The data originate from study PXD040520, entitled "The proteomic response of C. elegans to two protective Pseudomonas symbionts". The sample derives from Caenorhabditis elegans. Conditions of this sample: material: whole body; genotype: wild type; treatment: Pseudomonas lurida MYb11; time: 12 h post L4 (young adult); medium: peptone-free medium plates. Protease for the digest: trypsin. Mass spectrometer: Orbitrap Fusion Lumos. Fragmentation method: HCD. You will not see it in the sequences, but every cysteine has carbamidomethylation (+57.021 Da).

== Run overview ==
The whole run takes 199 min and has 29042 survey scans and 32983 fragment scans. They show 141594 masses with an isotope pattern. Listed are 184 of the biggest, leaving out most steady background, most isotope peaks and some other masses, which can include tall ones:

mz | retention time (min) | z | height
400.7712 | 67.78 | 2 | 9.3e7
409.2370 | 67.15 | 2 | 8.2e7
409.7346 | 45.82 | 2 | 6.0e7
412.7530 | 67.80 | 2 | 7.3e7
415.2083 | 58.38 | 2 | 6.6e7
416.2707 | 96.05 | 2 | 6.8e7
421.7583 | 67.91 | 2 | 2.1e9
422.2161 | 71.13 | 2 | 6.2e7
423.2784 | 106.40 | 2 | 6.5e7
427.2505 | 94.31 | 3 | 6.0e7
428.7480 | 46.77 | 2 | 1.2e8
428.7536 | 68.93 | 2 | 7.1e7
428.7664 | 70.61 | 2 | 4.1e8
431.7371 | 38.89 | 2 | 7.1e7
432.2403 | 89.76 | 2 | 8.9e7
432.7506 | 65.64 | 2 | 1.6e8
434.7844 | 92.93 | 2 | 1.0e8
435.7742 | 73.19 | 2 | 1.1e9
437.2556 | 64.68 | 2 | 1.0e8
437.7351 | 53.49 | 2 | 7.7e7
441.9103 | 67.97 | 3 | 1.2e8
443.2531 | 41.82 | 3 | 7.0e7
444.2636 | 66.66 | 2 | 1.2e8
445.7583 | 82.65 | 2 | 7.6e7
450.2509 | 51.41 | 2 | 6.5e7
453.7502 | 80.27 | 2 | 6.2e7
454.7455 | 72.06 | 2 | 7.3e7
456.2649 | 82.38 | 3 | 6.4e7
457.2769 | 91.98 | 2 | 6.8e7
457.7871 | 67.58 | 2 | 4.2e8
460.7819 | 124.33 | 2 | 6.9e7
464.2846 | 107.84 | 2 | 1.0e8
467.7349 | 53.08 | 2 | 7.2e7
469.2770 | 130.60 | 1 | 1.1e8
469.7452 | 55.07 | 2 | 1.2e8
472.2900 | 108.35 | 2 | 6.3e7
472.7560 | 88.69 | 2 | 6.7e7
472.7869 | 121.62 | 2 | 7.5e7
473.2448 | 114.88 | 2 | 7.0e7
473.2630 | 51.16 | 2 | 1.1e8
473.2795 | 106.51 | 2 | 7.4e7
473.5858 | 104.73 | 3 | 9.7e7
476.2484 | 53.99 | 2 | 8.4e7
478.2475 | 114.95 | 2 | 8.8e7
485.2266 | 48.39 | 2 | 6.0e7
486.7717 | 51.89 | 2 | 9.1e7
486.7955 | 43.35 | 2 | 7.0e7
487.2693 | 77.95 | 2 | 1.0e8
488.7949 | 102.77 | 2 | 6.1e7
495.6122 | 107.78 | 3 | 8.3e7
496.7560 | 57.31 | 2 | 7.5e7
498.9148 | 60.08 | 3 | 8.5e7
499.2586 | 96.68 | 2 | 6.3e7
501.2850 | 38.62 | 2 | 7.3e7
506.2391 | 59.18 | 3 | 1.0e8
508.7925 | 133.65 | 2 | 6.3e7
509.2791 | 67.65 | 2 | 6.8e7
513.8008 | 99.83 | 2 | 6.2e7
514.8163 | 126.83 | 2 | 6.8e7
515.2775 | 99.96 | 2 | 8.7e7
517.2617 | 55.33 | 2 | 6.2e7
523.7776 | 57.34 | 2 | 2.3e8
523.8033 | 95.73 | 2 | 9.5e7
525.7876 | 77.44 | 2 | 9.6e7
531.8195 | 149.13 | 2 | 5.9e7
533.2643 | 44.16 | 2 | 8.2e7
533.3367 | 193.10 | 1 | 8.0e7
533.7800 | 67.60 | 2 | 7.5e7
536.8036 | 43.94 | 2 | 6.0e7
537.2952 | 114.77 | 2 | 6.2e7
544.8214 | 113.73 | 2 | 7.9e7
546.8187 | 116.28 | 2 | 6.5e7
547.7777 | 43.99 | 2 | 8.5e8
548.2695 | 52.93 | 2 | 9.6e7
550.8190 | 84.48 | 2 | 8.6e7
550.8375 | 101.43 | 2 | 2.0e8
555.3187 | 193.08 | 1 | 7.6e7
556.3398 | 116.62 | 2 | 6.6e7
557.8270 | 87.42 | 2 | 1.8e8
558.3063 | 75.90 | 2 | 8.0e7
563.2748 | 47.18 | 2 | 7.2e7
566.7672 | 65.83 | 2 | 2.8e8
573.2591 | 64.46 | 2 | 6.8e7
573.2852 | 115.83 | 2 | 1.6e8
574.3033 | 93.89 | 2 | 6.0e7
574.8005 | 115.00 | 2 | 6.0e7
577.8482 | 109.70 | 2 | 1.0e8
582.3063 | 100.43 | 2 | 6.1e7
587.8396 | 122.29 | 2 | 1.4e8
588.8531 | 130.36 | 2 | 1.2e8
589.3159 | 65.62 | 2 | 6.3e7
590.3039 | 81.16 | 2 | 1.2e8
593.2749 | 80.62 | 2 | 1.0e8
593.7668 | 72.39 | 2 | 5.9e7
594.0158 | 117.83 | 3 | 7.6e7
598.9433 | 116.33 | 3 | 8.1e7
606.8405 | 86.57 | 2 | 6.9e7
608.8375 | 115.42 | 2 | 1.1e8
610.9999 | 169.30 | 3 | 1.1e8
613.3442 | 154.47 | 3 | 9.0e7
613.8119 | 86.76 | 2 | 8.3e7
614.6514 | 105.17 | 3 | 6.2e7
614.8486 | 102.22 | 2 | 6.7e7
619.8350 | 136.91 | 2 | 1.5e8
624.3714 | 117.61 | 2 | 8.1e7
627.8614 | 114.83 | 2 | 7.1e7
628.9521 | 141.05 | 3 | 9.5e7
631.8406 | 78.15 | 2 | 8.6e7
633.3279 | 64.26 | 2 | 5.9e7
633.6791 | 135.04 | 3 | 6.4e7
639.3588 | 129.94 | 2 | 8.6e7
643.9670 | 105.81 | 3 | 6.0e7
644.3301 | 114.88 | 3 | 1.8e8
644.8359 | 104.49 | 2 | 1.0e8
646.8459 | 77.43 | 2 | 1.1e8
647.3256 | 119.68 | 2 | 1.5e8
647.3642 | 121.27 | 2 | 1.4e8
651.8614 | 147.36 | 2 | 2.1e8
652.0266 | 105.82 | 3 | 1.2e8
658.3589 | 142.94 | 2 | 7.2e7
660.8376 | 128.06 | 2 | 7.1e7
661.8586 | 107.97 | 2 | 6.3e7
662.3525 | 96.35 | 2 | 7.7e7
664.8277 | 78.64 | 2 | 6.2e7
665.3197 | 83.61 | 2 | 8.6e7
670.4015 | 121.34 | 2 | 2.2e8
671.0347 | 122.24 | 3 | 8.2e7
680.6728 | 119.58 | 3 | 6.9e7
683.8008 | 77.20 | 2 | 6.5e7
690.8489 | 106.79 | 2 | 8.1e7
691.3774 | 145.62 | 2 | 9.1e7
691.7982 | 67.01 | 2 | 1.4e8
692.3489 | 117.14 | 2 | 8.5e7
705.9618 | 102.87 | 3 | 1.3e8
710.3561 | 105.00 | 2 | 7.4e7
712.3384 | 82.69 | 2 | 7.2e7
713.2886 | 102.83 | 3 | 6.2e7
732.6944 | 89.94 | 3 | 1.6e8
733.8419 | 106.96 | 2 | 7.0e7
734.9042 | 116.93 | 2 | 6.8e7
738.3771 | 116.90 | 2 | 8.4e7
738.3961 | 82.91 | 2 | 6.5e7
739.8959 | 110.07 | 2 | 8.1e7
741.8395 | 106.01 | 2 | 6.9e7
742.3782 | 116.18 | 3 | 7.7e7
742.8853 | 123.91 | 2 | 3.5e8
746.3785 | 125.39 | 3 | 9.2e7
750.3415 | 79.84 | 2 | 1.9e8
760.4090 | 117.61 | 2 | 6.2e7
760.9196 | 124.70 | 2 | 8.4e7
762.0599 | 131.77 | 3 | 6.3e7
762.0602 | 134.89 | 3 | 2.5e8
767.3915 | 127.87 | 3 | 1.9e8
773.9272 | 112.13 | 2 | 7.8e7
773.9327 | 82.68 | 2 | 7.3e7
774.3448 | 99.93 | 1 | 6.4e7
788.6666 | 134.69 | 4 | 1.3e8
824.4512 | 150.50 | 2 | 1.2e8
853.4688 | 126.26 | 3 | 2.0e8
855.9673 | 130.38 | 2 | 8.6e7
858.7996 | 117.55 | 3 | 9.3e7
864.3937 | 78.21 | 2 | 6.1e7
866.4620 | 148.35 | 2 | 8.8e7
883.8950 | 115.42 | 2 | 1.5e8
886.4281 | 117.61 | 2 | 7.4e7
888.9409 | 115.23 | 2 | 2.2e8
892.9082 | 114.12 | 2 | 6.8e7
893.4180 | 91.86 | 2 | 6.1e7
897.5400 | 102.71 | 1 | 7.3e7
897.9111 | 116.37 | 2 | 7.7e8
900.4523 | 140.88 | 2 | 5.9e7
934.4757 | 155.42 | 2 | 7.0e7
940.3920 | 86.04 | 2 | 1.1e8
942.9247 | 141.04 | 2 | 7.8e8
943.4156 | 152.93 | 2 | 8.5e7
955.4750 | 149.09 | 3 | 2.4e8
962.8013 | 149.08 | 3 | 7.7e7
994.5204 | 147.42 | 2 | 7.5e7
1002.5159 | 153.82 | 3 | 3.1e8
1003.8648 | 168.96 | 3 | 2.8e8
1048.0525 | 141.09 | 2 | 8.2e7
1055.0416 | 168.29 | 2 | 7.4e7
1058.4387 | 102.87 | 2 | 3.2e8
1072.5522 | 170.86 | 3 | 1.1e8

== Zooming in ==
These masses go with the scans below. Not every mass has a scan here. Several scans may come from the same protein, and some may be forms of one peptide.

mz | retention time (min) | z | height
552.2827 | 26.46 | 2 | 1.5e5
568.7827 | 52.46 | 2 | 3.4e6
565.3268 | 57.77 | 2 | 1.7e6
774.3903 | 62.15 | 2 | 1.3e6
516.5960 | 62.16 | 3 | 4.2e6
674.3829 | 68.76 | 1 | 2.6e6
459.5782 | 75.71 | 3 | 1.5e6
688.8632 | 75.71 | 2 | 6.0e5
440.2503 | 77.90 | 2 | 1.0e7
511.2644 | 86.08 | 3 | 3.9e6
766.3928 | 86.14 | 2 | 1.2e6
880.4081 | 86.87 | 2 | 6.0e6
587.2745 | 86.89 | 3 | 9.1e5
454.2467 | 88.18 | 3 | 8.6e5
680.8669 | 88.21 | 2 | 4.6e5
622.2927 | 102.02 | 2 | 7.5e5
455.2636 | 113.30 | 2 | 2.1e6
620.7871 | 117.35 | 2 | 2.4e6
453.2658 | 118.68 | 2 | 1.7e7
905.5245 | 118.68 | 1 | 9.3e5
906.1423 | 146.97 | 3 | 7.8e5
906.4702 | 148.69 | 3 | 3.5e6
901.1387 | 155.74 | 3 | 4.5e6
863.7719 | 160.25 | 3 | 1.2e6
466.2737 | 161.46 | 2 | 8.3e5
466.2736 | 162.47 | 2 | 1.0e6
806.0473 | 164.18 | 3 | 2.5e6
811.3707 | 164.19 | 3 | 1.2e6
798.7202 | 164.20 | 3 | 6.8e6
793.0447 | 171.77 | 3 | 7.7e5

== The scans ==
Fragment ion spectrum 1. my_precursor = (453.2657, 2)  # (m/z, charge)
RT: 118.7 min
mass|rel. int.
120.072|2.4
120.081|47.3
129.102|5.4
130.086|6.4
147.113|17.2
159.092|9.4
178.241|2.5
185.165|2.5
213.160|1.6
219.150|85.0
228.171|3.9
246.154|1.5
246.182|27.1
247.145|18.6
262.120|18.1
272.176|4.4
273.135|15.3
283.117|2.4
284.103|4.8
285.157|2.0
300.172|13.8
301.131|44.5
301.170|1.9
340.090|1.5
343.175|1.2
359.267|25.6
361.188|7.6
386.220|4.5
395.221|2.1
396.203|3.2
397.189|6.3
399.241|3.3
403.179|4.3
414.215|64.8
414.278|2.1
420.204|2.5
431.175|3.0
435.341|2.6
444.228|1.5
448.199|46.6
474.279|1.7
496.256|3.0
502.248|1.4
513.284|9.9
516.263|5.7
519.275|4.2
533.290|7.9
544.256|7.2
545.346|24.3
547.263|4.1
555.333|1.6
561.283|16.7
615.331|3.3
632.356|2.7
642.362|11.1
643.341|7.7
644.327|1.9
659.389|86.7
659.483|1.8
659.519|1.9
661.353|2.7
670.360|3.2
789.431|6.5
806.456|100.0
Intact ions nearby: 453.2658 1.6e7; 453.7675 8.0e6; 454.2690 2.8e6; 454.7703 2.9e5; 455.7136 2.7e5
Best candidate: VFNWLVK 99%
Protein: Myosin-4 (unc-54, P02566)
Fragment assignments: {"147.113": "y1 +K", "246.182": "y2 +V", "359.267": "y3 +L", "545.346": "y4 +W", "659.389": "y5 +N", "806.456": "y6 +F", "247.145": "b2 +VF", "361.188": "b3 +N", "547.263": "b4 +W", "129.102": "y1-H2O", "130.086": "y1-NH3", "228.171": "y2-H2O", "642.362": "y5-NH3", "789.431": "y6-NH3", "395.221": "y6-NH3²⁺", "343.175": "b3-H2O", "219.150": "a2", "519.275": "a4", "185.165": "internal-LV-CO", "213.160": "internal-LV", "262.120": "internal-FN", "272.176": "internal-WL-CO", "273.135": "internal-NW-CO", "300.172": "internal-WL", "301.131": "internal-NW", "399.241": "internal-WLV", "414.215": "internal-NWL", "448.199": "internal-FNW", "513.284": "internal-NWLV", "561.283": "internal-FNWL", "120.081": "Imm-F", "159.092": "Imm-W"}

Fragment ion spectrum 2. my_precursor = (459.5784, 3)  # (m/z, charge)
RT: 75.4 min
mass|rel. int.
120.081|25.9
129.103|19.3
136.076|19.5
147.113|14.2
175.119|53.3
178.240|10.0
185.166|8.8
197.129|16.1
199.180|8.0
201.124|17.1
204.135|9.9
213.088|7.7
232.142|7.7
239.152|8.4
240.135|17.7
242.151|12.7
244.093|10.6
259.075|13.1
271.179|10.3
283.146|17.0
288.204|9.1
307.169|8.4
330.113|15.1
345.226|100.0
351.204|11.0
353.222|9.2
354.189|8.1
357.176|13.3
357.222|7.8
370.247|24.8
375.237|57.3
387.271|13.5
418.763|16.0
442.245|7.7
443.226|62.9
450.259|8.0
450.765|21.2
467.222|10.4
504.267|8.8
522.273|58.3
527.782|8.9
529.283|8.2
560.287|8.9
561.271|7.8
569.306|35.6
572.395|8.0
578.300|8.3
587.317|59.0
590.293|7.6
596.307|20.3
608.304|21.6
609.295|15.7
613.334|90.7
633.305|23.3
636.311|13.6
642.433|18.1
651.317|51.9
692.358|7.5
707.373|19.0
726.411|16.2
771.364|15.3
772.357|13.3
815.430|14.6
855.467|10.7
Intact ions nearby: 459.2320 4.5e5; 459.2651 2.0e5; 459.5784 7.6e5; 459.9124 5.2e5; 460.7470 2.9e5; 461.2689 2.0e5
Best candidate: KQIQDLEM[+15.9949]SLR 99%
Protein: Myosin-4 (unc-54, P02566)
Fragment assignments: {"175.119": "y1 +R", "288.204": "y2 +L", "375.237": "y3 +S", "522.273": "y4 +M[+15.9949]", "651.317": "y5 +E", "370.247": "b3 +KQI", "613.334": "b5 +QD", "307.169": "b5²⁺", "726.411": "b6 +L", "855.467": "b7 +E", "271.179": "y2-NH3", "357.222": "y3-H2O", "504.267": "y4-H2O", "587.317": "y5-CH4SO", "633.305": "y5-H2O", "815.430": "y7-CH4SO", "239.152": "b2-H2O", "240.135": "b2-NH3", "120.081": "b2-H2O²⁺", "353.222": "b3-NH3", "596.307": "b5-NH3", "357.176": "internal-IQD"}

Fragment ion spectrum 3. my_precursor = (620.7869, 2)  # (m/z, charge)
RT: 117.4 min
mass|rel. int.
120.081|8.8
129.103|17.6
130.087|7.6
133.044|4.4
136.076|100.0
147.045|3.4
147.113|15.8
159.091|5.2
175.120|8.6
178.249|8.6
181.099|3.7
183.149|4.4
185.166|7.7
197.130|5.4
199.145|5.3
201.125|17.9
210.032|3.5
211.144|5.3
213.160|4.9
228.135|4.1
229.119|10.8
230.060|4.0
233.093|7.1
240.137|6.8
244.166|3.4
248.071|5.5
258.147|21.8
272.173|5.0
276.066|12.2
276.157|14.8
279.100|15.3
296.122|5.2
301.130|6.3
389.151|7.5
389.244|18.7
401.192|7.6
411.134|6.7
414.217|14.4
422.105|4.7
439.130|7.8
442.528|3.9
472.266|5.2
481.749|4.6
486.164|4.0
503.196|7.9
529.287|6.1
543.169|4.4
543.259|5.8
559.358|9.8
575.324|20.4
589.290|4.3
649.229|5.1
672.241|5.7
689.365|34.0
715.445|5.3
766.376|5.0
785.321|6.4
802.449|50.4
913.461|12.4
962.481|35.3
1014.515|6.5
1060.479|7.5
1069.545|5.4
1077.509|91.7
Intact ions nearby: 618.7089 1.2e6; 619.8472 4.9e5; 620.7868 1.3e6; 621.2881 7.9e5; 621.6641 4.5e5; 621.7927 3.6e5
Best candidate: YN[+0.9840]CLNWLEK 99%
Protein: Myosin-4 (unc-54, P02566) (or a close relative)
Fragment assignments: {"147.113": "y1 +K", "276.157": "y2 +E", "389.244": "y3 +L", "575.324": "y4 +W", "689.365": "y5 +N", "802.449": "y6 +L", "962.481": "y7 +C", "481.749": "y7²⁺", "1077.509": "y8 +N[+0.9840]", "279.100": "b2 +YN[+0.9840]", "439.130": "b3 +C", "129.103": "y1-H2O", "130.087": "y1-NH3", "258.147": "y2-H2O", "1060.479": "y8-NH3", "422.105": "b3-NH3", "649.229": "b5-NH3", "411.134": "a3", "228.135": "internal-LN", "248.071": "internal-N[+0.9840]C-CO", "276.066": "internal-N[+0.9840]C", "301.130": "internal-NW", "389.151": "internal-N[+0.9840]CL", "414.217": "internal-LNW", "503.196": "internal-N[+0.9840]CLN", "543.259": "internal-NWLE", "133.044": "Imm-C(cam)", "136.076": "Imm-Y", "159.091": "Imm-W"}

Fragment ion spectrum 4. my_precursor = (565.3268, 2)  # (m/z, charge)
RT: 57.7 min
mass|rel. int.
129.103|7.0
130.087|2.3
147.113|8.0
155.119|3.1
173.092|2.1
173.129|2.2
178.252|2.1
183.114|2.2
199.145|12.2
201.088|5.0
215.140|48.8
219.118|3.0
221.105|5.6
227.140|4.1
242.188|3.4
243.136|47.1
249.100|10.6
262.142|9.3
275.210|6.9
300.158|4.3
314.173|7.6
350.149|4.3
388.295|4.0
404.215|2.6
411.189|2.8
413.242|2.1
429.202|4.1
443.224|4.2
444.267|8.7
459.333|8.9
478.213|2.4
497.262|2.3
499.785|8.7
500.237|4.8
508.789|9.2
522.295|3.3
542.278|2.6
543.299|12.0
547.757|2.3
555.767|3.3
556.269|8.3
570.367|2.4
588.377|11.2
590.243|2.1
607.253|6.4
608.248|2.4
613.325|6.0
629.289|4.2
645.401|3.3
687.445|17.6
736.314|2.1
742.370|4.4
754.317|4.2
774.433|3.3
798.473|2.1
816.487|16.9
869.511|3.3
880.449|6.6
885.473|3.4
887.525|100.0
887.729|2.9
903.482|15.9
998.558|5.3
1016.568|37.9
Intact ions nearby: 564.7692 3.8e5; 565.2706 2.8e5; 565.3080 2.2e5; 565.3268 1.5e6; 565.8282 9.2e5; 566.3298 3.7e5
Best candidate: IEAEVEALKK 99%
Protein: Myosin-4 (unc-54, P02566)
Fragment assignments: {"147.113": "y1 +K", "275.210": "y2 +K", "388.295": "y3 +L", "459.333": "y4 +A", "588.377": "y5 +E", "687.445": "y6 +V", "816.487": "y7 +E", "887.525": "y8 +A", "444.267": "y8²⁺", "1016.568": "y9 +E", "508.789": "y9²⁺", "243.136": "b2 +IE", "314.173": "b3 +A", "742.370": "b7", "129.103": "y1-H2O", "130.087": "y1-NH3", "570.367": "y5-H2O", "798.473": "y7-H2O", "869.511": "y8-H2O", "998.558": "y9-H2O", "499.785": "y9-H2O²⁺", "215.140": "a2", "173.092": "internal-EA-CO", "201.088": "internal-EA", "242.188": "internal-LK", "300.158": "internal-AEV", "413.242": "internal-VEAL", "429.202": "internal-EAEV"}

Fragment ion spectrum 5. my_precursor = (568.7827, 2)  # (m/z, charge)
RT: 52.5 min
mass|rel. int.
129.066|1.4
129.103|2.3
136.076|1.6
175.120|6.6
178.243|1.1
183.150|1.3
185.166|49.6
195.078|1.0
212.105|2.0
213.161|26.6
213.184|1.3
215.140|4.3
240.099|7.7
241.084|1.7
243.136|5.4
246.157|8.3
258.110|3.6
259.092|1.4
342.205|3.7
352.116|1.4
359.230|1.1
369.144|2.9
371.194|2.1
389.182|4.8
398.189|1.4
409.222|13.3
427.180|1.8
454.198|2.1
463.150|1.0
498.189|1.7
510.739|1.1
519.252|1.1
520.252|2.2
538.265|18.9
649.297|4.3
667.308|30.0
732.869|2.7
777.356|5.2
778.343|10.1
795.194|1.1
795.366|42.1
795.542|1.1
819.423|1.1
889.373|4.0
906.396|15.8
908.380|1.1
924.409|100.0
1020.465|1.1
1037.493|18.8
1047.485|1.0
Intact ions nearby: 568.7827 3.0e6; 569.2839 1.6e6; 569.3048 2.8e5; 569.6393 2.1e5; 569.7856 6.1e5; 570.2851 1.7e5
Best candidate: VLEQEEYAR 99%
Protein: Myosin-4 (unc-54, P02566) (or a close relative)
Fragment assignments: {"175.120": "y1 +R", "246.157": "y2 +A", "409.222": "y3 +Y", "538.265": "y4 +E", "667.308": "y5 +E", "795.366": "y6 +Q", "398.189": "y6²⁺", "924.409": "y7 +E", "1037.493": "y8 +L", "519.252": "y8²⁺", "213.161": "b2 +VL", "342.205": "b3 +E", "520.252": "y4-H2O", "649.297": "y5-H2O", "777.356": "y6-H2O", "778.343": "y6-NH3", "389.182": "y6-H2O²⁺", "906.396": "y7-H2O", "454.198": "y7-NH3²⁺", "1020.465": "y8-NH3", "510.739": "y8-NH3²⁺", "185.166": "a2", "215.140": "internal-LE-CO", "240.099": "internal-EQ-H2O", "241.084": "internal-EE-H2O", "243.136": "internal-LE", "258.110": "internal-EQ", "259.092": "internal-EE", "371.194": "internal-LEQ", "136.076": "Imm-Y"}

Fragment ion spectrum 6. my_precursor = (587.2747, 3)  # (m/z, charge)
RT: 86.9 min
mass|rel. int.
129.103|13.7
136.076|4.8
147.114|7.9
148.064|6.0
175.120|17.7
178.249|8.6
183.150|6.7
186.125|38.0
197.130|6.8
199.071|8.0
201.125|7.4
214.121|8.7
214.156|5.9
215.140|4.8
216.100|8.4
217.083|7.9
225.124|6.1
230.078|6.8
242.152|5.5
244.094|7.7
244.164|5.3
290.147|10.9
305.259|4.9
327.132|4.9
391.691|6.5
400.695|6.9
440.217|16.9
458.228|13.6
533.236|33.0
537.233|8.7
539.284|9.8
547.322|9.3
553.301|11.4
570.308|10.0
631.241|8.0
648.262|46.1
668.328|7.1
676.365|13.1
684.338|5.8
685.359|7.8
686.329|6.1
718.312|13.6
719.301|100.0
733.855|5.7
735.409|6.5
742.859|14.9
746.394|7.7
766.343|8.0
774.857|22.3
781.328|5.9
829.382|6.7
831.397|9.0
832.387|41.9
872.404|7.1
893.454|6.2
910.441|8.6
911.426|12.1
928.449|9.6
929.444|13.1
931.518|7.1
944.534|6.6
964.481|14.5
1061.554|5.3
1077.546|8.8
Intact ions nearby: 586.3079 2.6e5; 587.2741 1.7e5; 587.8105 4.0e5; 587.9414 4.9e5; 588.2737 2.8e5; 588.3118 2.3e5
Best candidate: QLSELNDQLADNEDR 99%
Protein: Myosin-4 (unc-54, P02566)
Fragment assignments: {"175.120": "y1 +R", "290.147": "y2 +D", "533.236": "y4 +NE", "648.262": "y5 +D", "719.301": "y6 +A", "832.387": "y7 +L", "242.152": "b2 +QL", "458.228": "b4 +SE", "685.359": "b6 +LN", "928.449": "b8 +DQ", "631.241": "y5-NH3", "225.124": "b2-NH3", "440.217": "b4-H2O", "553.301": "b5-H2O", "668.328": "b6-NH3", "910.441": "b8-H2O", "911.426": "b8-NH3", "214.156": "a2", "201.125": "internal-LS", "216.100": "internal-DQ-CO", "217.083": "internal-SE", "230.078": "internal-ND", "244.094": "internal-DQ"}

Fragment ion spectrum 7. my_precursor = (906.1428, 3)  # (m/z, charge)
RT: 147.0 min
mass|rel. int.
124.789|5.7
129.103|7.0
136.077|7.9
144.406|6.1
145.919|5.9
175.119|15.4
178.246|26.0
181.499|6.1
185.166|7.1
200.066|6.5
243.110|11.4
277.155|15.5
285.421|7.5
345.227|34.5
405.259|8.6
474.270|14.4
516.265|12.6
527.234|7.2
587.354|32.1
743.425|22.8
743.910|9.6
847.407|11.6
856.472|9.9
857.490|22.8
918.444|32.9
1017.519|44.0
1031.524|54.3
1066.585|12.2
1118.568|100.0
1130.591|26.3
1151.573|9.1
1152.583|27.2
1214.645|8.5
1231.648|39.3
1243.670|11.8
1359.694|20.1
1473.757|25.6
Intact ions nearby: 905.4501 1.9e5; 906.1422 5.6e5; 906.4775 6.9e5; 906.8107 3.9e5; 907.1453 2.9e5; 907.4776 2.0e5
Best candidate: KQSGM[+15.9949]IDAALVLNQLTCNGVLEGIR 99%
Protein: Myosin-4 (unc-54, P02566) (or a close relative)
Fragment assignments: {"175.119": "y1 +R", "345.227": "y3 +GI", "474.270": "y4 +E", "587.354": "y5 +L", "857.490": "y8 +NGV", "1017.519": "y9 +C", "1118.568": "y10 +T", "1231.648": "y11 +L", "1359.694": "y12 +Q", "1473.757": "y13 +N", "847.407": "b8", "918.444": "b9 +A", "1031.524": "b10 +L", "516.265": "b10²⁺", "1130.591": "b11 +V", "1243.670": "b12 +L", "243.110": "internal-NQ"}

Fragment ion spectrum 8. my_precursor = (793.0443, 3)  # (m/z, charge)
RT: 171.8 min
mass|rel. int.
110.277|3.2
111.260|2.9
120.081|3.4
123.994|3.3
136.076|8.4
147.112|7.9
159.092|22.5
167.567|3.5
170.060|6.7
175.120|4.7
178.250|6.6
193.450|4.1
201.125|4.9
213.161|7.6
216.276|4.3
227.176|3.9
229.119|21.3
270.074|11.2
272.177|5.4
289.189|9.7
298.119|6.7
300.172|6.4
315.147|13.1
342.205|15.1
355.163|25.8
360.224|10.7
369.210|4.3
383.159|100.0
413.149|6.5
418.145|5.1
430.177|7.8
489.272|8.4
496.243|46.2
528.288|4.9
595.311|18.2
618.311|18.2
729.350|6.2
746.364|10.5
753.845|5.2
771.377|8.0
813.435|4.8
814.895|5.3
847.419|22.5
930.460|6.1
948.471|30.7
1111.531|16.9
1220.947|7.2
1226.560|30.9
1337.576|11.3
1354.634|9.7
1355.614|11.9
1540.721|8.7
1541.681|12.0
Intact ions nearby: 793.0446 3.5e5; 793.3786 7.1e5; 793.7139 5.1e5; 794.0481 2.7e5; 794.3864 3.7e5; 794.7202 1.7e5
Best candidate: GN[-17.0265]DLLVEIWQDYTTQEEAAAK 70%
Protein: Myosin-4 (unc-54, P02566), if the peptide is right
Fragment assignments: {"147.112": "y1 +K", "289.189": "y3 +AA", "360.224": "y4 +A", "489.272": "y5 +E", "618.311": "y6 +E", "746.364": "y7 +Q", "847.419": "y8 +T", "948.471": "y9 +T", "1111.531": "y10 +Y", "1226.560": "y11 +D", "1354.634": "y12 +Q", "1540.721": "y13 +W", "270.074": "b3 +GN[-17.0265]D", "383.159": "b4 +L", "496.243": "b5 +L", "595.311": "b6 +V", "201.125": "y2-NH3", "729.350": "y7-NH3", "930.460": "y9-H2O", "1337.576": "y12-NH3", "355.163": "a4", "213.161": "internal-LV", "227.176": "internal-LL", "229.119": "internal-DL", "272.177": "internal-IW-CO", "300.172": "internal-IW", "315.147": "internal-WQ", "342.205": "internal-DLL", "430.177": "internal-WQD", "528.288": "internal-VEIW", "136.076": "Imm-Y", "159.092": "Imm-W"}

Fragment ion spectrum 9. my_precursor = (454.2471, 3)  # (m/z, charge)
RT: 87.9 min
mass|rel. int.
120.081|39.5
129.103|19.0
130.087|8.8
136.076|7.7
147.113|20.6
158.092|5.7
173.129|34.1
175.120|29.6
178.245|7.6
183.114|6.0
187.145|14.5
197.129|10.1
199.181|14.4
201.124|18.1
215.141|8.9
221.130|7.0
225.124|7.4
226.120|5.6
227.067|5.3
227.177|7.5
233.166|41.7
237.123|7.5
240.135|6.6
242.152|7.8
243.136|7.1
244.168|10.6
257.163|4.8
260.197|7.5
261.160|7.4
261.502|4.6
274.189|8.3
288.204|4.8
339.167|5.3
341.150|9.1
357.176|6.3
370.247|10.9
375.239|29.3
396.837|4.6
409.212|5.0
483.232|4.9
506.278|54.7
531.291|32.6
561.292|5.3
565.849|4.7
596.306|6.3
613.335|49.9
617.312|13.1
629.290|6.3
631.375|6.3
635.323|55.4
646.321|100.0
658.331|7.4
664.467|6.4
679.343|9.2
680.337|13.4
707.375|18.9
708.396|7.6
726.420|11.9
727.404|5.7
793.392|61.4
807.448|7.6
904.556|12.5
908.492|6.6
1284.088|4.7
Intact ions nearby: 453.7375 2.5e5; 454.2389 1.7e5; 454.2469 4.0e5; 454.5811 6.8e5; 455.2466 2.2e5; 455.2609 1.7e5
Compared with scan 2, the neutral mass is about 15.99 Da lighter. The peaks in common include scan 2's b3, b5, b6, y1, y2 and y3. Moved by the same mass: scan 2's y4 to 506.278, y5 to 635.323.
Best candidate: KQIQDLEMSLR 99%
Protein: Myosin-4 (unc-54, P02566)
Fragment assignments: {"175.120": "y1 +R", "288.204": "y2 +L", "375.239": "y3 +S", "506.278": "y4 +M", "635.323": "y5 +E", "257.163": "b2 +KQ", "370.247": "b3 +I", "613.335": "b5 +QD", "726.420": "b6 +L", "158.092": "y1-NH3", "617.312": "y5-H2O", "240.135": "b2-NH3", "120.081": "b2-H2O²⁺", "596.306": "b5-NH3"}

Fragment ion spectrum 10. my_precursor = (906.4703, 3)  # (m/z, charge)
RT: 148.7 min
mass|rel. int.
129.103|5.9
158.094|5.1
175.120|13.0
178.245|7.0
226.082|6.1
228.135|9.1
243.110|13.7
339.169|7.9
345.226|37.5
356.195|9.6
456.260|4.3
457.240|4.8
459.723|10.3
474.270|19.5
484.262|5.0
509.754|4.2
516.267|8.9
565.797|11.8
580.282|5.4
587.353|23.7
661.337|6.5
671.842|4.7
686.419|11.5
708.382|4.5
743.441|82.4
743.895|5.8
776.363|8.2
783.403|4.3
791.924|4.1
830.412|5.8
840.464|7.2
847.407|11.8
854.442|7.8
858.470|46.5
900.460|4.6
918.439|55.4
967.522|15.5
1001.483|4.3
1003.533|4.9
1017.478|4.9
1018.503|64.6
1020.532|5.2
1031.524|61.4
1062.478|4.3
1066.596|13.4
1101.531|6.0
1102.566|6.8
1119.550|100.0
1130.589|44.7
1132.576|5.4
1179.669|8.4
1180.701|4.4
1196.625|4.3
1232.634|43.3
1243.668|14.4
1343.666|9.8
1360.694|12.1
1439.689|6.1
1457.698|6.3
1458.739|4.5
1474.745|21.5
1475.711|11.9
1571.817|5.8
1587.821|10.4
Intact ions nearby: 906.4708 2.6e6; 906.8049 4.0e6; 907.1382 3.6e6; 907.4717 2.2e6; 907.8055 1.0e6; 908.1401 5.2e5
Relative to scan 7, this peptide measures about 0.98 Da heavier. Shared peaks include scan 7's b10, b10²⁺, b11, b12, y1, y3, y4 and y5. Shifted by that mass: that scan's y8 to 858.470, y9 to 1018.503, y10 to 1119.550, y11 to 1232.634, y12 to 1360.694.
Best candidate: KQSGM[+15.9949]IDAALVLNQLTCN[+0.9840]GVLEGIR 99%
Protein: Myosin-4 (unc-54, P02566) (or a close relative)
Fragment assignments: {"175.120": "y1 +R", "345.226": "y3 +GI", "474.270": "y4 +E", "587.353": "y5 +L", "686.419": "y6 +V", "743.441": "y7 +G", "858.470": "y8 +N[+0.9840]", "1018.503": "y9 +C", "509.754": "y9²⁺", "1119.550": "y10 +T", "1232.634": "y11 +L", "1360.694": "y12 +Q", "1474.745": "y13 +N", "1587.821": "y14 +L", "661.337": "b6", "776.363": "b7 +D", "847.407": "b8 +A", "918.439": "b9 +A", "459.723": "b9²⁺", "1031.524": "b10 +L", "516.267": "b10²⁺", "1130.589": "b11 +V", "565.797": "b11²⁺", "1243.668": "b12 +L", "158.094": "y1-NH3", "456.260": "y4-H2O", "457.240": "y4-NH3", "840.464": "y8-H2O", "1001.483": "y9-NH3", "1101.531": "y10-H2O", "1343.666": "y12-NH3", "671.842": "y12-H2O²⁺", "1457.698": "y13-NH3", "1020.532": "y19-NH3²⁺", "783.403": "b8-CH4SO", "854.442": "b9-CH4SO", "967.522": "b10-CH4SO", "1066.596": "b11-CH4SO", "1003.533": "a10", "228.135": "internal-LN", "243.110": "internal-NQ", "356.195": "internal-LNQ"}

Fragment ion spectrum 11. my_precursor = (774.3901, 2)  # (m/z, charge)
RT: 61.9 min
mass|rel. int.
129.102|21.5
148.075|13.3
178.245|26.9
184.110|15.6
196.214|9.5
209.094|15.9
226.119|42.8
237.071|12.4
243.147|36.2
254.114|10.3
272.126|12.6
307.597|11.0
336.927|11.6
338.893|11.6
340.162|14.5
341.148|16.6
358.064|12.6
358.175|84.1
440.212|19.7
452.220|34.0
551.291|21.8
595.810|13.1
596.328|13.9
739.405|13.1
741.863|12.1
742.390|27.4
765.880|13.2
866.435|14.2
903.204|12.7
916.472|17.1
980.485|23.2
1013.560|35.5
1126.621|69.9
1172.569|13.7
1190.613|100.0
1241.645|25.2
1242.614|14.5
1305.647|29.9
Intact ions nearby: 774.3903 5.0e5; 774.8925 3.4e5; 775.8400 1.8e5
Best candidate: NKDPLNDTVVSAM[+15.9949]K 90%
Protein: Myosin-4 (unc-54, P02566)
Fragment assignments: {"452.220": "y4", "551.291": "y5 +V", "866.435": "y8 +DTV", "980.485": "y9 +N", "1190.613": "y11 +PL", "595.810": "y11²⁺", "1305.647": "y12 +D", "243.147": "b2 +NK", "358.175": "b3 +D", "129.102": "y1-H2O", "1126.621": "y11-CH4SO", "1241.645": "y12-CH4SO", "226.119": "b2-NH3", "340.162": "b3-H2O", "341.148": "b3-NH3", "765.880": "parent-NH3²⁺"}

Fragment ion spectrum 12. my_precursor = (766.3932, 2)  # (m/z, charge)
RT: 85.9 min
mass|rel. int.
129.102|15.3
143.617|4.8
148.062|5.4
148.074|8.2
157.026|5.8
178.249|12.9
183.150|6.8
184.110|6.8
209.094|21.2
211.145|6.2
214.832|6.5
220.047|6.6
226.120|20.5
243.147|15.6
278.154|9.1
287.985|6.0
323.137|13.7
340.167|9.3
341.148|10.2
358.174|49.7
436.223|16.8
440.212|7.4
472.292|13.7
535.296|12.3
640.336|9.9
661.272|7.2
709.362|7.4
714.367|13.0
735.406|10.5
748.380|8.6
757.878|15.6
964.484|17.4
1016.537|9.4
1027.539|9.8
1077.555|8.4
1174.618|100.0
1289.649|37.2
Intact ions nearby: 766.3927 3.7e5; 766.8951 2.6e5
Compared with scan 11, this peptide measures about 15.99 Da lighter. Shared peaks include scan 11's b2 and b3. Shifted by that mass: scan 11's y4 to 436.223, y5 to 535.296, y9 to 964.484, y11 to 1174.618, y12 to 1289.649.
Best candidate: NKDPLNDTVVSAMK 99%
Protein: Myosin-4 (unc-54, P02566)
Fragment assignments: {"278.154": "y2 +MK", "436.223": "y4 +SA", "535.296": "y5 +V", "735.406": "y7 +TV", "964.484": "y9 +ND", "1077.555": "y10 +L", "1174.618": "y11 +P", "1289.649": "y12 +D", "709.362": "y13²⁺ +K", "243.147": "b2 +NK", "358.174": "b3 +D", "129.102": "y1-H2O", "226.120": "b2-NH3", "340.167": "b3-H2O", "341.148": "b3-NH3", "757.878": "parent-NH3²⁺", "183.150": "internal-PL-CO", "211.145": "internal-PL", "640.336": "internal-PLNDTV"}

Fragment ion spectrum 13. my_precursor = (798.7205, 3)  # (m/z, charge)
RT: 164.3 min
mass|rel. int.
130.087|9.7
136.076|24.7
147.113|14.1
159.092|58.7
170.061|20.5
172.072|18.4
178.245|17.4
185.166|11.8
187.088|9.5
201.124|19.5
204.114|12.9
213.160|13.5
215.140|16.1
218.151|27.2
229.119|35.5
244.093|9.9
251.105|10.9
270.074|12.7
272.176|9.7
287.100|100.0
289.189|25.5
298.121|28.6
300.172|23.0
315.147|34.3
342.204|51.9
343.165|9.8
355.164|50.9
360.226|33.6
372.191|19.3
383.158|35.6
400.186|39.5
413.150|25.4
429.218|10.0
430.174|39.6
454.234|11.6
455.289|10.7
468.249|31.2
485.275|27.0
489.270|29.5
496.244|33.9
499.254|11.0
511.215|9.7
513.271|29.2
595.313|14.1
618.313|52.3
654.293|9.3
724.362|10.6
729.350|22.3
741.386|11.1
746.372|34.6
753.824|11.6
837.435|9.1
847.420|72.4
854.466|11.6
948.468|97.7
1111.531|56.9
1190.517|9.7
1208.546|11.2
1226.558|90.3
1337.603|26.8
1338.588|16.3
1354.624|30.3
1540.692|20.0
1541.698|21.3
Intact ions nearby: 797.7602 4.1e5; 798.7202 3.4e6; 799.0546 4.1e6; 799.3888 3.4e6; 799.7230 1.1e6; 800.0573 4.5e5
Best candidate: GNDLLVEIWQDYTTQEEAAAK 98%
Protein: Myosin-4 (unc-54, P02566)
Fragment assignments: {"147.113": "y1 +K", "218.151": "y2 +A", "289.189": "y3 +A", "360.226": "y4 +A", "489.270": "y5 +E", "618.313": "y6 +E", "746.372": "y7 +Q", "847.420": "y8 +T", "948.468": "y9 +T", "1111.531": "y10 +Y", "1226.558": "y11 +D", "1354.624": "y12 +Q", "1540.692": "y13 +W", "172.072": "b2 +GN", "287.100": "b3 +D", "400.186": "b4 +L", "513.271": "b5 +L", "741.386": "b7 +VE", "854.466": "b8 +I", "130.087": "y1-NH3", "201.124": "y2-NH3", "729.350": "y7-NH3", "1208.546": "y11-H2O", "1337.603": "y12-NH3", "270.074": "b3-NH3", "383.158": "b4-NH3", "496.244": "b5-NH3", "595.313": "b6-NH3", "724.362": "b7-NH3", "837.435": "b8-NH3", "372.191": "a4", "485.275": "a5", "185.166": "internal-LV-CO", "213.160": "internal-LV", "229.119": "internal-DL", "244.093": "internal-QD", "272.176": "internal-IW-CO", "300.172": "internal-IW", "315.147": "internal-WQ", "342.204": "internal-DLL", "343.165": "internal-NDL", "429.218": "internal-EIW", "430.174": "internal-WQD", "455.289": "internal-LLVE", "136.076": "Imm-Y", "159.092": "Imm-W", "1541.698": "y13 M+1"}

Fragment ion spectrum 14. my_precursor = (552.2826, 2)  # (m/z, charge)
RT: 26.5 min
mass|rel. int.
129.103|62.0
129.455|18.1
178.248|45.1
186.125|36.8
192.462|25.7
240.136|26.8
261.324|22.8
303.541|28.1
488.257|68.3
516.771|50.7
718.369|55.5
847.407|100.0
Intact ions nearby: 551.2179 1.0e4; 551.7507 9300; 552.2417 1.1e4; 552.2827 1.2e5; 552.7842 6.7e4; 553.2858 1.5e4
Best candidate: AGKEAEELEK 90%
Protein: Myosin-4 (unc-54, P02566)
Fragment assignments: {"718.369": "y6", "847.407": "y7 +E", "488.257": "y8²⁺ +K", "516.771": "y9²⁺ +G", "129.103": "y1-H2O", "240.136": "b3-NH3", "186.125": "internal-GK"}

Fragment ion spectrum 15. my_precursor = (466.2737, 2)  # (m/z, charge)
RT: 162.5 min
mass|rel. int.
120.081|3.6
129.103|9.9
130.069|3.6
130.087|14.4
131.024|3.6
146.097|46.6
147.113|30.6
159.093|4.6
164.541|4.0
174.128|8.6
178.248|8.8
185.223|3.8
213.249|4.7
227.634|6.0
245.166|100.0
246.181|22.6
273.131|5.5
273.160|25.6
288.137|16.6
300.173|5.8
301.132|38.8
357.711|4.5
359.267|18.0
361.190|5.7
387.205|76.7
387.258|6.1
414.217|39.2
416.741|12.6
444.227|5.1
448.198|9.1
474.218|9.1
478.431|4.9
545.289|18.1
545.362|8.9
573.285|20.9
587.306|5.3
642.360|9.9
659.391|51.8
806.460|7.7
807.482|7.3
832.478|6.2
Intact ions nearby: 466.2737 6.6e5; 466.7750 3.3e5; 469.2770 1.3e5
Relative to scan 1, this peptide measures about 26.02 Da heavier. Recurring here: scan 1's y1, y2, y3, y5 and y6. Shifted by that mass: that scan's b2 to 273.160, b3 to 387.205, b4 to 573.285.
Best candidate: [+26.0157]-VFNWLVK 85%
Protein: Myosin-4 (unc-54, P02566)
Fragment assignments: {"147.113": "y1 +K", "246.181": "y2 +V", "359.267": "y3 +L", "659.391": "y5 +NW", "806.460": "y6 +F", "273.160": "b2 +[+26.0157]-VF", "387.205": "b3 +N", "573.285": "b4 +W", "129.103": "y1-H2O", "130.087": "y1-NH3", "642.360": "y5-NH3", "245.166": "a2", "545.289": "a4", "300.173": "internal-WL", "301.132": "internal-NW", "414.217": "internal-NWL", "448.198": "internal-FNW", "120.081": "Imm-F", "159.093": "Imm-W"}

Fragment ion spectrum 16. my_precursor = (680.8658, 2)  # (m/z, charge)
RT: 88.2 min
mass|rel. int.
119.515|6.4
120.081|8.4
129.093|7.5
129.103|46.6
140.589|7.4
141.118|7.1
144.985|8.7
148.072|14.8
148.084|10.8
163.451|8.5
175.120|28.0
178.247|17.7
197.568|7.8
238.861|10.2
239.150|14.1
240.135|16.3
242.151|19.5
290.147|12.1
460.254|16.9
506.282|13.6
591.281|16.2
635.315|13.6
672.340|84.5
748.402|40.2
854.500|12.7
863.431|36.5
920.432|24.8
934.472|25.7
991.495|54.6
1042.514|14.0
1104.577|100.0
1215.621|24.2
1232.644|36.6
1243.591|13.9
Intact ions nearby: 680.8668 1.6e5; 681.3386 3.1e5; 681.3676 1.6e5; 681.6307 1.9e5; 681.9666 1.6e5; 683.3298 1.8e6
Same neutral mass as scan 9, at another charge and at about the same time. Recurring here: scan 9's y1, y4 and y5.
Best candidate: KQIQDLEMSLR 99%
Protein: Myosin-4 (unc-54, P02566)
Fragment assignments: {"175.120": "y1 +R", "506.282": "y4 +MSL", "635.315": "y5 +E", "748.402": "y6 +L", "863.431": "y7 +D", "991.495": "y8 +Q", "1104.577": "y9 +I", "1232.644": "y10 +Q", "1215.621": "y10-NH3", "239.150": "b2-H2O", "240.135": "b2-NH3", "672.340": "parent-NH3²⁺", "242.151": "internal-QI"}

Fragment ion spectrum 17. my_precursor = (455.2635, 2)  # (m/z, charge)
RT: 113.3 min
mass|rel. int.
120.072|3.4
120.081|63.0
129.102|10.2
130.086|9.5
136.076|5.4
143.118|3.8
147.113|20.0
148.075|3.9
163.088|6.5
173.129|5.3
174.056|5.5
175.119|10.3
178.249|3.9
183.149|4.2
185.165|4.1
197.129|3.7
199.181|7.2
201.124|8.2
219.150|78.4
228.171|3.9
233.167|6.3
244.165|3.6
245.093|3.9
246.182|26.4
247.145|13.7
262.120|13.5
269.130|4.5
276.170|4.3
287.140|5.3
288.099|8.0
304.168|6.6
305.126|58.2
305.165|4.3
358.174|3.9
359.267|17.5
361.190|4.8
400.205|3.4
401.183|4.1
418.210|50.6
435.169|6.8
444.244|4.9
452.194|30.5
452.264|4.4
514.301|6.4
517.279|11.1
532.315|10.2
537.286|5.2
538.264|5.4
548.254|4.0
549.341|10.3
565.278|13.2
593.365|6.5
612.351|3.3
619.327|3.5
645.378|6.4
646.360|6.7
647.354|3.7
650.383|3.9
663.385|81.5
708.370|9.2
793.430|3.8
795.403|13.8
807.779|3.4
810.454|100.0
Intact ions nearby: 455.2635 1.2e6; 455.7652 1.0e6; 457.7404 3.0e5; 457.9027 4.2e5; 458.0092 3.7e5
Compared with scan 1, this peptide measures about 4.00 Da heavier. The peaks in common include scan 1's b2, b3, y1, y2 and y3. Shifted by that mass: that scan's y4 to 549.341, y5 to 663.385, y6 to 810.454.
Best candidate: VFNW[+3.9949]LVK 90%
Protein: Myosin-4 (unc-54, P02566)
Fragment assignments: {"147.113": "y1 +K", "246.182": "y2 +V", "359.267": "y3 +L", "549.341": "y4 +W[+3.9949]", "663.385": "y5 +N", "810.454": "y6 +F", "247.145": "b2 +VF", "361.190": "b3 +N", "129.102": "y1-H2O", "130.086": "y1-NH3", "228.171": "y2-H2O", "532.315": "y4-NH3", "646.360": "y5-NH3", "793.430": "y6-NH3", "219.150": "a2", "262.120": "internal-FN", "276.170": "internal-W[+3.9949]L-CO", "304.168": "internal-W[+3.9949]L", "305.126": "internal-NW[+3.9949]", "418.210": "internal-NW[+3.9949]L", "452.194": "internal-FNW[+3.9949]", "517.279": "internal-NW[+3.9949]LV", "565.278": "internal-FNW[+3.9949]L", "120.081": "Imm-F"}

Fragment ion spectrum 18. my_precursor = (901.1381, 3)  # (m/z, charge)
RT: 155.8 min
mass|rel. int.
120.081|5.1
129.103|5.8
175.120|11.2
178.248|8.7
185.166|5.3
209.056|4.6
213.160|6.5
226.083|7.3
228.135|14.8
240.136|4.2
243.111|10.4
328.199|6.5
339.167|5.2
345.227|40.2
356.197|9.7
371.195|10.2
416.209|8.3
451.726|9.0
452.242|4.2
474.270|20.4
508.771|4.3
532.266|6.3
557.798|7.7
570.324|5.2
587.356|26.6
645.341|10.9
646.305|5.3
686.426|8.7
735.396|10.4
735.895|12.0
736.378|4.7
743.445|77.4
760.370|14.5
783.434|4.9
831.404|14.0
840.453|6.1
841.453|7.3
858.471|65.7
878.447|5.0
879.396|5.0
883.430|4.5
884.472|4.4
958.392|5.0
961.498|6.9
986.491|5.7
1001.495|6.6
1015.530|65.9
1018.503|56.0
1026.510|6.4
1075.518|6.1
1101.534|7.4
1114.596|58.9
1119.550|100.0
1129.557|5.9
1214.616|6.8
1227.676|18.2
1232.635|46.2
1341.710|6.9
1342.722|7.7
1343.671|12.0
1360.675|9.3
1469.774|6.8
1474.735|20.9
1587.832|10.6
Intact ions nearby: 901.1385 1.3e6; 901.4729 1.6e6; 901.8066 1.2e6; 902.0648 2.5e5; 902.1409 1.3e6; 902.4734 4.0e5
Against scan 10, the neutral mass is about 16.00 Da lighter. Shared peaks include that scan's y6, y7, y8, y9, y10, y11, y13 and y14. Moved by the same mass, divided by the ion's charge: that scan's b6 to 645.341, b7 to 760.370, b8 to 831.404, b9²⁺ to 451.726, b10 to 1015.530.
Best candidate: KQSGMIDAALVLNQLTCN[+0.9840]GVLEGIR 99%
Protein: Myosin-4 (unc-54, P02566) (or a close relative)
Fragment assignments: {"175.120": "y1 +R", "345.227": "y3 +GI", "474.270": "y4 +E", "587.356": "y5 +L", "686.426": "y6 +V", "743.445": "y7 +G", "858.471": "y8 +N[+0.9840]", "1018.503": "y9 +C", "1119.550": "y10 +T", "1232.635": "y11 +L", "1474.735": "y13 +NQ", "1587.832": "y14 +L", "645.341": "b6", "760.370": "b7 +D", "831.404": "b8 +A", "416.209": "b8²⁺", "451.726": "b9²⁺ +A", "1015.530": "b10 +L", "1114.596": "b11 +V", "557.798": "b11²⁺", "1227.676": "b12 +L", "1341.710": "b13 +N", "1469.774": "b14 +Q", "735.396": "b14²⁺", "328.199": "y3-NH3", "570.324": "y5-NH3", "840.453": "y8-H2O", "841.453": "y8-NH3", "1101.534": "y10-H2O", "1214.616": "y11-H2O", "1343.671": "y12-NH3", "240.136": "b2-NH3", "120.081": "b2-H2O²⁺", "783.434": "b15-NH3²⁺", "185.166": "internal-LV-CO", "213.160": "internal-LV", "228.135": "internal-LN", "243.111": "internal-NQ", "356.197": "internal-LNQ", "371.195": "internal-IDAA", "735.895": "b14²⁺ M+1", "1342.722": "b13 M+1"}

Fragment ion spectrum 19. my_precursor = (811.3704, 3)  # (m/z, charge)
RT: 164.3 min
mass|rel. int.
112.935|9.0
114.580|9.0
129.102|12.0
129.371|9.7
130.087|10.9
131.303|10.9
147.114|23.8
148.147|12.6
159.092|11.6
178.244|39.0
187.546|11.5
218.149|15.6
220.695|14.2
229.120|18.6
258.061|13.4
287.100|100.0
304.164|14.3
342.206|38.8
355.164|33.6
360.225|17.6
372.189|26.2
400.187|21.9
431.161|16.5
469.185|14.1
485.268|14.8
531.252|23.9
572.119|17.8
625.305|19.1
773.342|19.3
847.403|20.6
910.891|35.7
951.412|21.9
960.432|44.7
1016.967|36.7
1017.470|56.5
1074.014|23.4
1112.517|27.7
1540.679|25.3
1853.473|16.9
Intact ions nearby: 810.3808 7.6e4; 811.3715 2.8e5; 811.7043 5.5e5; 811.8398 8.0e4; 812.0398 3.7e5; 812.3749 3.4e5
Best candidate: GNDLLVEIWQDYTTQEEAAAK, carrying a calcium ion in place of two protons (+37.947 Da) at an undetermined site 40%
Protein: Myosin-4 (unc-54, P02566), if the peptide is right
Fragment assignments: {"147.114": "y1 +K", "218.149": "y2 +A", "360.225": "y4 +AA", "847.403": "y8", "1540.679": "y13", "910.891": "y15²⁺ +E[+37.9469]I", "960.432": "y16²⁺ +V", "1016.967": "y17²⁺ +L", "287.100": "b3 +GND", "400.187": "b4 +L", "129.102": "y1-H2O", "130.087": "y1-NH3", "951.412": "y16-H2O²⁺", "372.189": "a4", "229.120": "internal-DL", "342.206": "internal-DLL", "159.092": "Imm-W", "1017.470": "y17²⁺ M+1"}

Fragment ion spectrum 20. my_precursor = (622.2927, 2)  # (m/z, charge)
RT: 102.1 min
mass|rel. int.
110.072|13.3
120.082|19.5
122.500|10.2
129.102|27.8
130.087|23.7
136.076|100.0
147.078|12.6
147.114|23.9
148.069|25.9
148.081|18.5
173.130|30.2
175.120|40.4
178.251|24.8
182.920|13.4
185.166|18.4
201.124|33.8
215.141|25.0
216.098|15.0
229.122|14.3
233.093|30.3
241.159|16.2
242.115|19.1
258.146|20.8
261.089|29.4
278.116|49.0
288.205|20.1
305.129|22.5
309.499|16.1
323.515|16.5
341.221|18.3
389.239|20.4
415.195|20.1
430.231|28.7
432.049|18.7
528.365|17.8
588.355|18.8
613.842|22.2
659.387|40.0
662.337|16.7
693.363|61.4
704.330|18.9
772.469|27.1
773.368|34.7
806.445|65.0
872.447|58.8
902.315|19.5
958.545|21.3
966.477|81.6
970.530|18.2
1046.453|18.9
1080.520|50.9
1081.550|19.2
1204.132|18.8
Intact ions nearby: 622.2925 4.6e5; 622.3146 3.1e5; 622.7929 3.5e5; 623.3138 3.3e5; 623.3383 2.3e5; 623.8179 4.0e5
Compared with scan 3, the neutral mass is about 3.01 Da heavier. Recurring here: scan 3's y1 and y3. Shifted by that mass: scan 3's y8 to 1080.520.
Best candidate: YNCLNW[+3.9949]LEK 90%
Protein: Myosin-4 (unc-54, P02566) (or a close relative)
Fragment assignments: {"147.114": "y1 +K", "389.239": "y3 +LE", "693.363": "y5 +NW[+3.9949]", "806.445": "y6 +L", "966.477": "y7 +C", "1080.520": "y8 +N", "278.116": "b2 +YN", "129.102": "y1-H2O", "130.087": "y1-NH3", "258.146": "y2-H2O", "261.089": "b2-NH3", "136.076": "Imm-Y"}

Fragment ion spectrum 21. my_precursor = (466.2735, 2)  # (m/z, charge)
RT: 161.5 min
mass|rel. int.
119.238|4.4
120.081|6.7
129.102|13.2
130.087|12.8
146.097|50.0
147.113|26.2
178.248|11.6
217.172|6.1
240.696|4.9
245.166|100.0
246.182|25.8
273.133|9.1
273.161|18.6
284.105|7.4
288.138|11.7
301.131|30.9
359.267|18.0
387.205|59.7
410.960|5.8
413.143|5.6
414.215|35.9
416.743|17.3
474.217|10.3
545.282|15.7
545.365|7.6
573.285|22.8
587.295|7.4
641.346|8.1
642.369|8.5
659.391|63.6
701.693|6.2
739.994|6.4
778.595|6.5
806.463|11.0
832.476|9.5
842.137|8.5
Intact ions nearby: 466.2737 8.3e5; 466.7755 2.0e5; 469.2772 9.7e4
The same precursor as scan 15. Shared peaks include scan 15's b2, b3, b4, y1, y2, y3, y5 and y6.
Best candidate: [+26.0157]-VFNWLVK 85%
Protein: Myosin-4 (unc-54, P02566)
Fragment assignments: {"147.113": "y1 +K", "246.182": "y2 +V", "359.267": "y3 +L", "659.391": "y5 +NW", "806.463": "y6 +F", "273.161": "b2 +[+26.0157]-VF", "387.205": "b3 +N", "573.285": "b4 +W", "129.102": "y1-H2O", "130.087": "y1-NH3", "642.369": "y5-NH3", "245.166": "a2", "301.131": "internal-NW", "414.215": "internal-NWL", "120.081": "Imm-F"}

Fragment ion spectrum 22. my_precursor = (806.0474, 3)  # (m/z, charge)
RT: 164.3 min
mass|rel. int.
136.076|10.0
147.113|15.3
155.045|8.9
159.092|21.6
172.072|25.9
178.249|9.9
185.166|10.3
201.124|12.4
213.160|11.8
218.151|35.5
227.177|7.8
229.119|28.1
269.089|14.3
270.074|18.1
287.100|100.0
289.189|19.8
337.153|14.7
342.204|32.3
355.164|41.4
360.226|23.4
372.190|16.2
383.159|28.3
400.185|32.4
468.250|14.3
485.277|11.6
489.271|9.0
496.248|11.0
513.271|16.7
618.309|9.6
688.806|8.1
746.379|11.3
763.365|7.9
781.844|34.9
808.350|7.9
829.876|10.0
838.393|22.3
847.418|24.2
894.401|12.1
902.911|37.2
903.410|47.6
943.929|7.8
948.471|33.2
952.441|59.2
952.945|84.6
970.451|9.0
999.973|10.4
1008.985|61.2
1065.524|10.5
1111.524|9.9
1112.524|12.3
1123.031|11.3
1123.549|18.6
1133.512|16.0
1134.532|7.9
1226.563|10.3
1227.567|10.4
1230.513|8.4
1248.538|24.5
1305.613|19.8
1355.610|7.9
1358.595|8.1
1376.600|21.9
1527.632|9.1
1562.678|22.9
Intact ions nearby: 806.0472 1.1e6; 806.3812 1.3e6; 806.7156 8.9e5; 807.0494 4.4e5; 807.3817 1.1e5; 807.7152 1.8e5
Compared with scan 13, the neutral mass is about 21.98 Da heavier. Recurring here: that scan's y3, y4, y5, y6, y7, y8, y9 and y10. Moved by the same mass: that scan's y11 to 1248.538, y12 to 1376.600, y13 to 1562.678.
Best candidate: GNDLLVEIWQDYTTQEEAAAK plus a sodium ion in place of a proton (+21.982 Da), site not determined 90%
Protein: Myosin-4 (unc-54, P02566)
Fragment assignments: {"147.113": "y1 +K", "218.151": "y2 +A", "289.189": "y3 +A", "360.226": "y4 +A", "489.271": "y5 +E", "618.309": "y6 +E", "746.379": "y7 +Q", "847.418": "y8 +T", "948.471": "y9 +T", "1111.524": "y10 +Y", "1248.538": "y11 +D[+21.9819]", "1376.600": "y12 +Q", "688.806": "y12²⁺", "1562.678": "y13 +W", "781.844": "y13²⁺", "838.393": "y14²⁺ +I", "902.911": "y15²⁺ +E", "952.441": "y16²⁺ +V", "1008.985": "y17²⁺ +L", "1065.524": "y18²⁺ +L", "1123.031": "y19²⁺ +D", "172.072": "b2 +GN", "287.100": "b3 +D", "400.185": "b4 +L", "513.271": "b5 +L", "1305.613": "b11", "201.124": "y2-NH3", "1358.595": "y12-H2O", "829.876": "y14-NH3²⁺", "894.401": "y15-NH3²⁺", "943.929": "y16-NH3²⁺", "999.973": "y17-H2O²⁺", "155.045": "b2-NH3", "269.089": "b3-H2O", "270.074": "b3-NH3", "383.159": "b4-NH3", "496.248": "b5-NH3", "372.190": "a4", "485.277": "a5", "185.166": "internal-LV-CO", "213.160": "internal-LV", "227.177": "internal-LL", "229.119": "internal-DL", "342.204": "internal-DLL", "136.076": "Imm-Y", "159.092": "Imm-W", "903.410": "y15²⁺ M+1", "952.945": "y16²⁺ M+1", "1112.524": "y10 M+1"}

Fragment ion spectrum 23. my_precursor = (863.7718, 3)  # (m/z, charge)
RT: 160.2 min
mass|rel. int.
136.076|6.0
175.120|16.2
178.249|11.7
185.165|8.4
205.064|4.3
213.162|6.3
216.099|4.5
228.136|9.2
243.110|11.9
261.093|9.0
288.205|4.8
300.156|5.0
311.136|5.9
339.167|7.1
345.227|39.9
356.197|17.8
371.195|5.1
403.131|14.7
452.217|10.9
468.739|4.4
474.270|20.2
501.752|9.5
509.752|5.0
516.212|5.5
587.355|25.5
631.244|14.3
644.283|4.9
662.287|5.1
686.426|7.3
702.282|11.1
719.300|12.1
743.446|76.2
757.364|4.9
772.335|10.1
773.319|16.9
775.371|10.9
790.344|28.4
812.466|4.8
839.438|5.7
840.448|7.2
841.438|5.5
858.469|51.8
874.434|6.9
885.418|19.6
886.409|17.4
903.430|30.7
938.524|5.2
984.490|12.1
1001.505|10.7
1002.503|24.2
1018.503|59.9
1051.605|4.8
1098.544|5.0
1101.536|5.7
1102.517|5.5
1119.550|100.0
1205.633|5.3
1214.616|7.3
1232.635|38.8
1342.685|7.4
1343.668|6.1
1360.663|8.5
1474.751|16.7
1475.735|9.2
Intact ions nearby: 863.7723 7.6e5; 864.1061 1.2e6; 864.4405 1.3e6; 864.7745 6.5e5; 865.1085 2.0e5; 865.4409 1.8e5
Relative to scan 10, this peptide measures about 128.10 Da lighter. Recurring here: that scan's y6, y7, y8, y9, y9²⁺, y10, y11 and y13. Shifted by that mass: scan 10's b8 to 719.300 (b7 here), b9 to 790.344 (b8 here), b10 to 903.430 (b9 here), b11 to 1002.503 (b10 here).
Best candidate: QSGM[+15.9949]IDAALVLNQLTCN[+0.9840]GVLEGIR 99%
Protein: Myosin-4 (unc-54, P02566) (or a close relative)
Fragment assignments: {"175.120": "y1 +R", "288.205": "y2 +I", "345.227": "y3 +G", "474.270": "y4 +E", "587.355": "y5 +L", "686.426": "y6 +V", "743.446": "y7 +G", "858.469": "y8 +N[+0.9840]", "1018.503": "y9 +C", "509.752": "y9²⁺", "1119.550": "y10 +T", "1232.635": "y11 +L", "1474.751": "y13 +NQ", "216.099": "b2 +QS", "719.300": "b7", "790.344": "b8 +A", "903.430": "b9 +L", "1002.503": "b10 +V", "841.438": "y8-NH3", "1101.536": "y10-H2O", "1102.517": "y10-NH3", "1214.616": "y11-H2O", "1342.685": "y12-H2O", "1343.668": "y12-NH3", "403.131": "b4-NH3", "516.212": "b5-NH3", "631.244": "b6-NH3", "702.282": "b7-NH3", "772.335": "b8-H2O", "773.319": "b8-NH3", "885.418": "b9-H2O", "886.409": "b9-NH3", "984.490": "b10-H2O", "1098.544": "b11-NH3", "185.165": "internal-LV-CO", "205.064": "internal-GM[+15.9949]", "213.162": "internal-LV", "228.136": "internal-LN", "243.110": "internal-NQ", "300.156": "internal-IDA", "356.197": "internal-LNQ", "371.195": "internal-IDAA"}

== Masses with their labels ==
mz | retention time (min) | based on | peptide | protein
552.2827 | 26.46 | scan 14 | AGKEAEELEK | unc-54
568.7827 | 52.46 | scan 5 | VLEQEEYAR | unc-54 (or a close relative)
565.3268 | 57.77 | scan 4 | IEAEVEALKK | unc-54
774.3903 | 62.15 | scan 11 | NKDPLNDTVVSAM[+15.9949]K | unc-54
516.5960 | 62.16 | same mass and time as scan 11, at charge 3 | NKDPLNDTVVSAM[+15.9949]K | unc-54
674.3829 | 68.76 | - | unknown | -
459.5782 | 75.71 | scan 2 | KQIQDLEM[+15.9949]SLR | unc-54
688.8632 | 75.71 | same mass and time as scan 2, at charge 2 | KQIQDLEM[+15.9949]SLR | unc-54
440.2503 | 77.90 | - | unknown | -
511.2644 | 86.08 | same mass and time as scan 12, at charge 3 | NKDPLNDTVVSAMK | unc-54
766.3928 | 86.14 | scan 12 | NKDPLNDTVVSAMK | unc-54
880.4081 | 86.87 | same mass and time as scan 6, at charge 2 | QLSELNDQLADNEDR | unc-54
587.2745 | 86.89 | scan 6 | QLSELNDQLADNEDR | unc-54
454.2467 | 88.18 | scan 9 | KQIQDLEMSLR | unc-54
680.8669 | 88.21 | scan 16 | KQIQDLEMSLR | unc-54
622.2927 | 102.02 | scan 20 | YNCLNW[+3.9949]LEK | unc-54 (or a close relative)
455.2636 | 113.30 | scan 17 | VFNW[+3.9949]LVK | unc-54
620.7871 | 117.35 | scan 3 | YN[+0.9840]CLNWLEK | unc-54 (or a close relative)
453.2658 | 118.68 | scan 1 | VFNWLVK | unc-54
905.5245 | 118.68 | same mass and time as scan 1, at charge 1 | VFNWLVK | unc-54
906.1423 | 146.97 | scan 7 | KQSGM[+15.9949]IDAALVLNQLTCNGVLEGIR | unc-54 (or a close relative)
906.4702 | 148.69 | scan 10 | KQSGM[+15.9949]IDAALVLNQLTCN[+0.9840]GVLEGIR | unc-54 (or a close relative)
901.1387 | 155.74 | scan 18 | KQSGMIDAALVLNQLTCN[+0.9840]GVLEGIR | unc-54 (or a close relative)
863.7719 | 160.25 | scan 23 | QSGM[+15.9949]IDAALVLNQLTCN[+0.9840]GVLEGIR | unc-54 (or a close relative)
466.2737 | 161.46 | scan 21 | [+26.0157]-VFNWLVK | unc-54
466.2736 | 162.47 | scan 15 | [+26.0157]-VFNWLVK | unc-54
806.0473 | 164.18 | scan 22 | GNDLLVEIWQDYTTQEEAAAK with a sodium ion in place of a proton (+21.982 Da); the site is not settled | unc-54
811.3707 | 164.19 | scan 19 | GNDLLVEIWQDYTTQEEAAAK + a calcium ion in place of two protons (+37.947 Da) (site open) (only a guess) | unc-54, if the peptide is right
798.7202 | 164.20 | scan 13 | GNDLLVEIWQDYTTQEEAAAK | unc-54
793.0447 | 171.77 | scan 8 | GN[-17.0265]DLLVEIWQDYTTQEEAAAK (uncertain) | unc-54, if the peptide is right

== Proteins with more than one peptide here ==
- Scans 1, 2, 3, 4, 5, 6, 7, 9, 10, 11, 12, 13, 14, 15, 16, 17, 18, 20, 21, 22 and 23: 11 peptides of Myosin-4 (unc-54, P02566). These scans cover residues 433-439, 494-502, 588-610, 614-634, 686-710, 851-860, 927-941 and 952-971 of its 1963 residues. 4 of the peptides could also come from a close relative. Scans 8 and 19 may belong here too.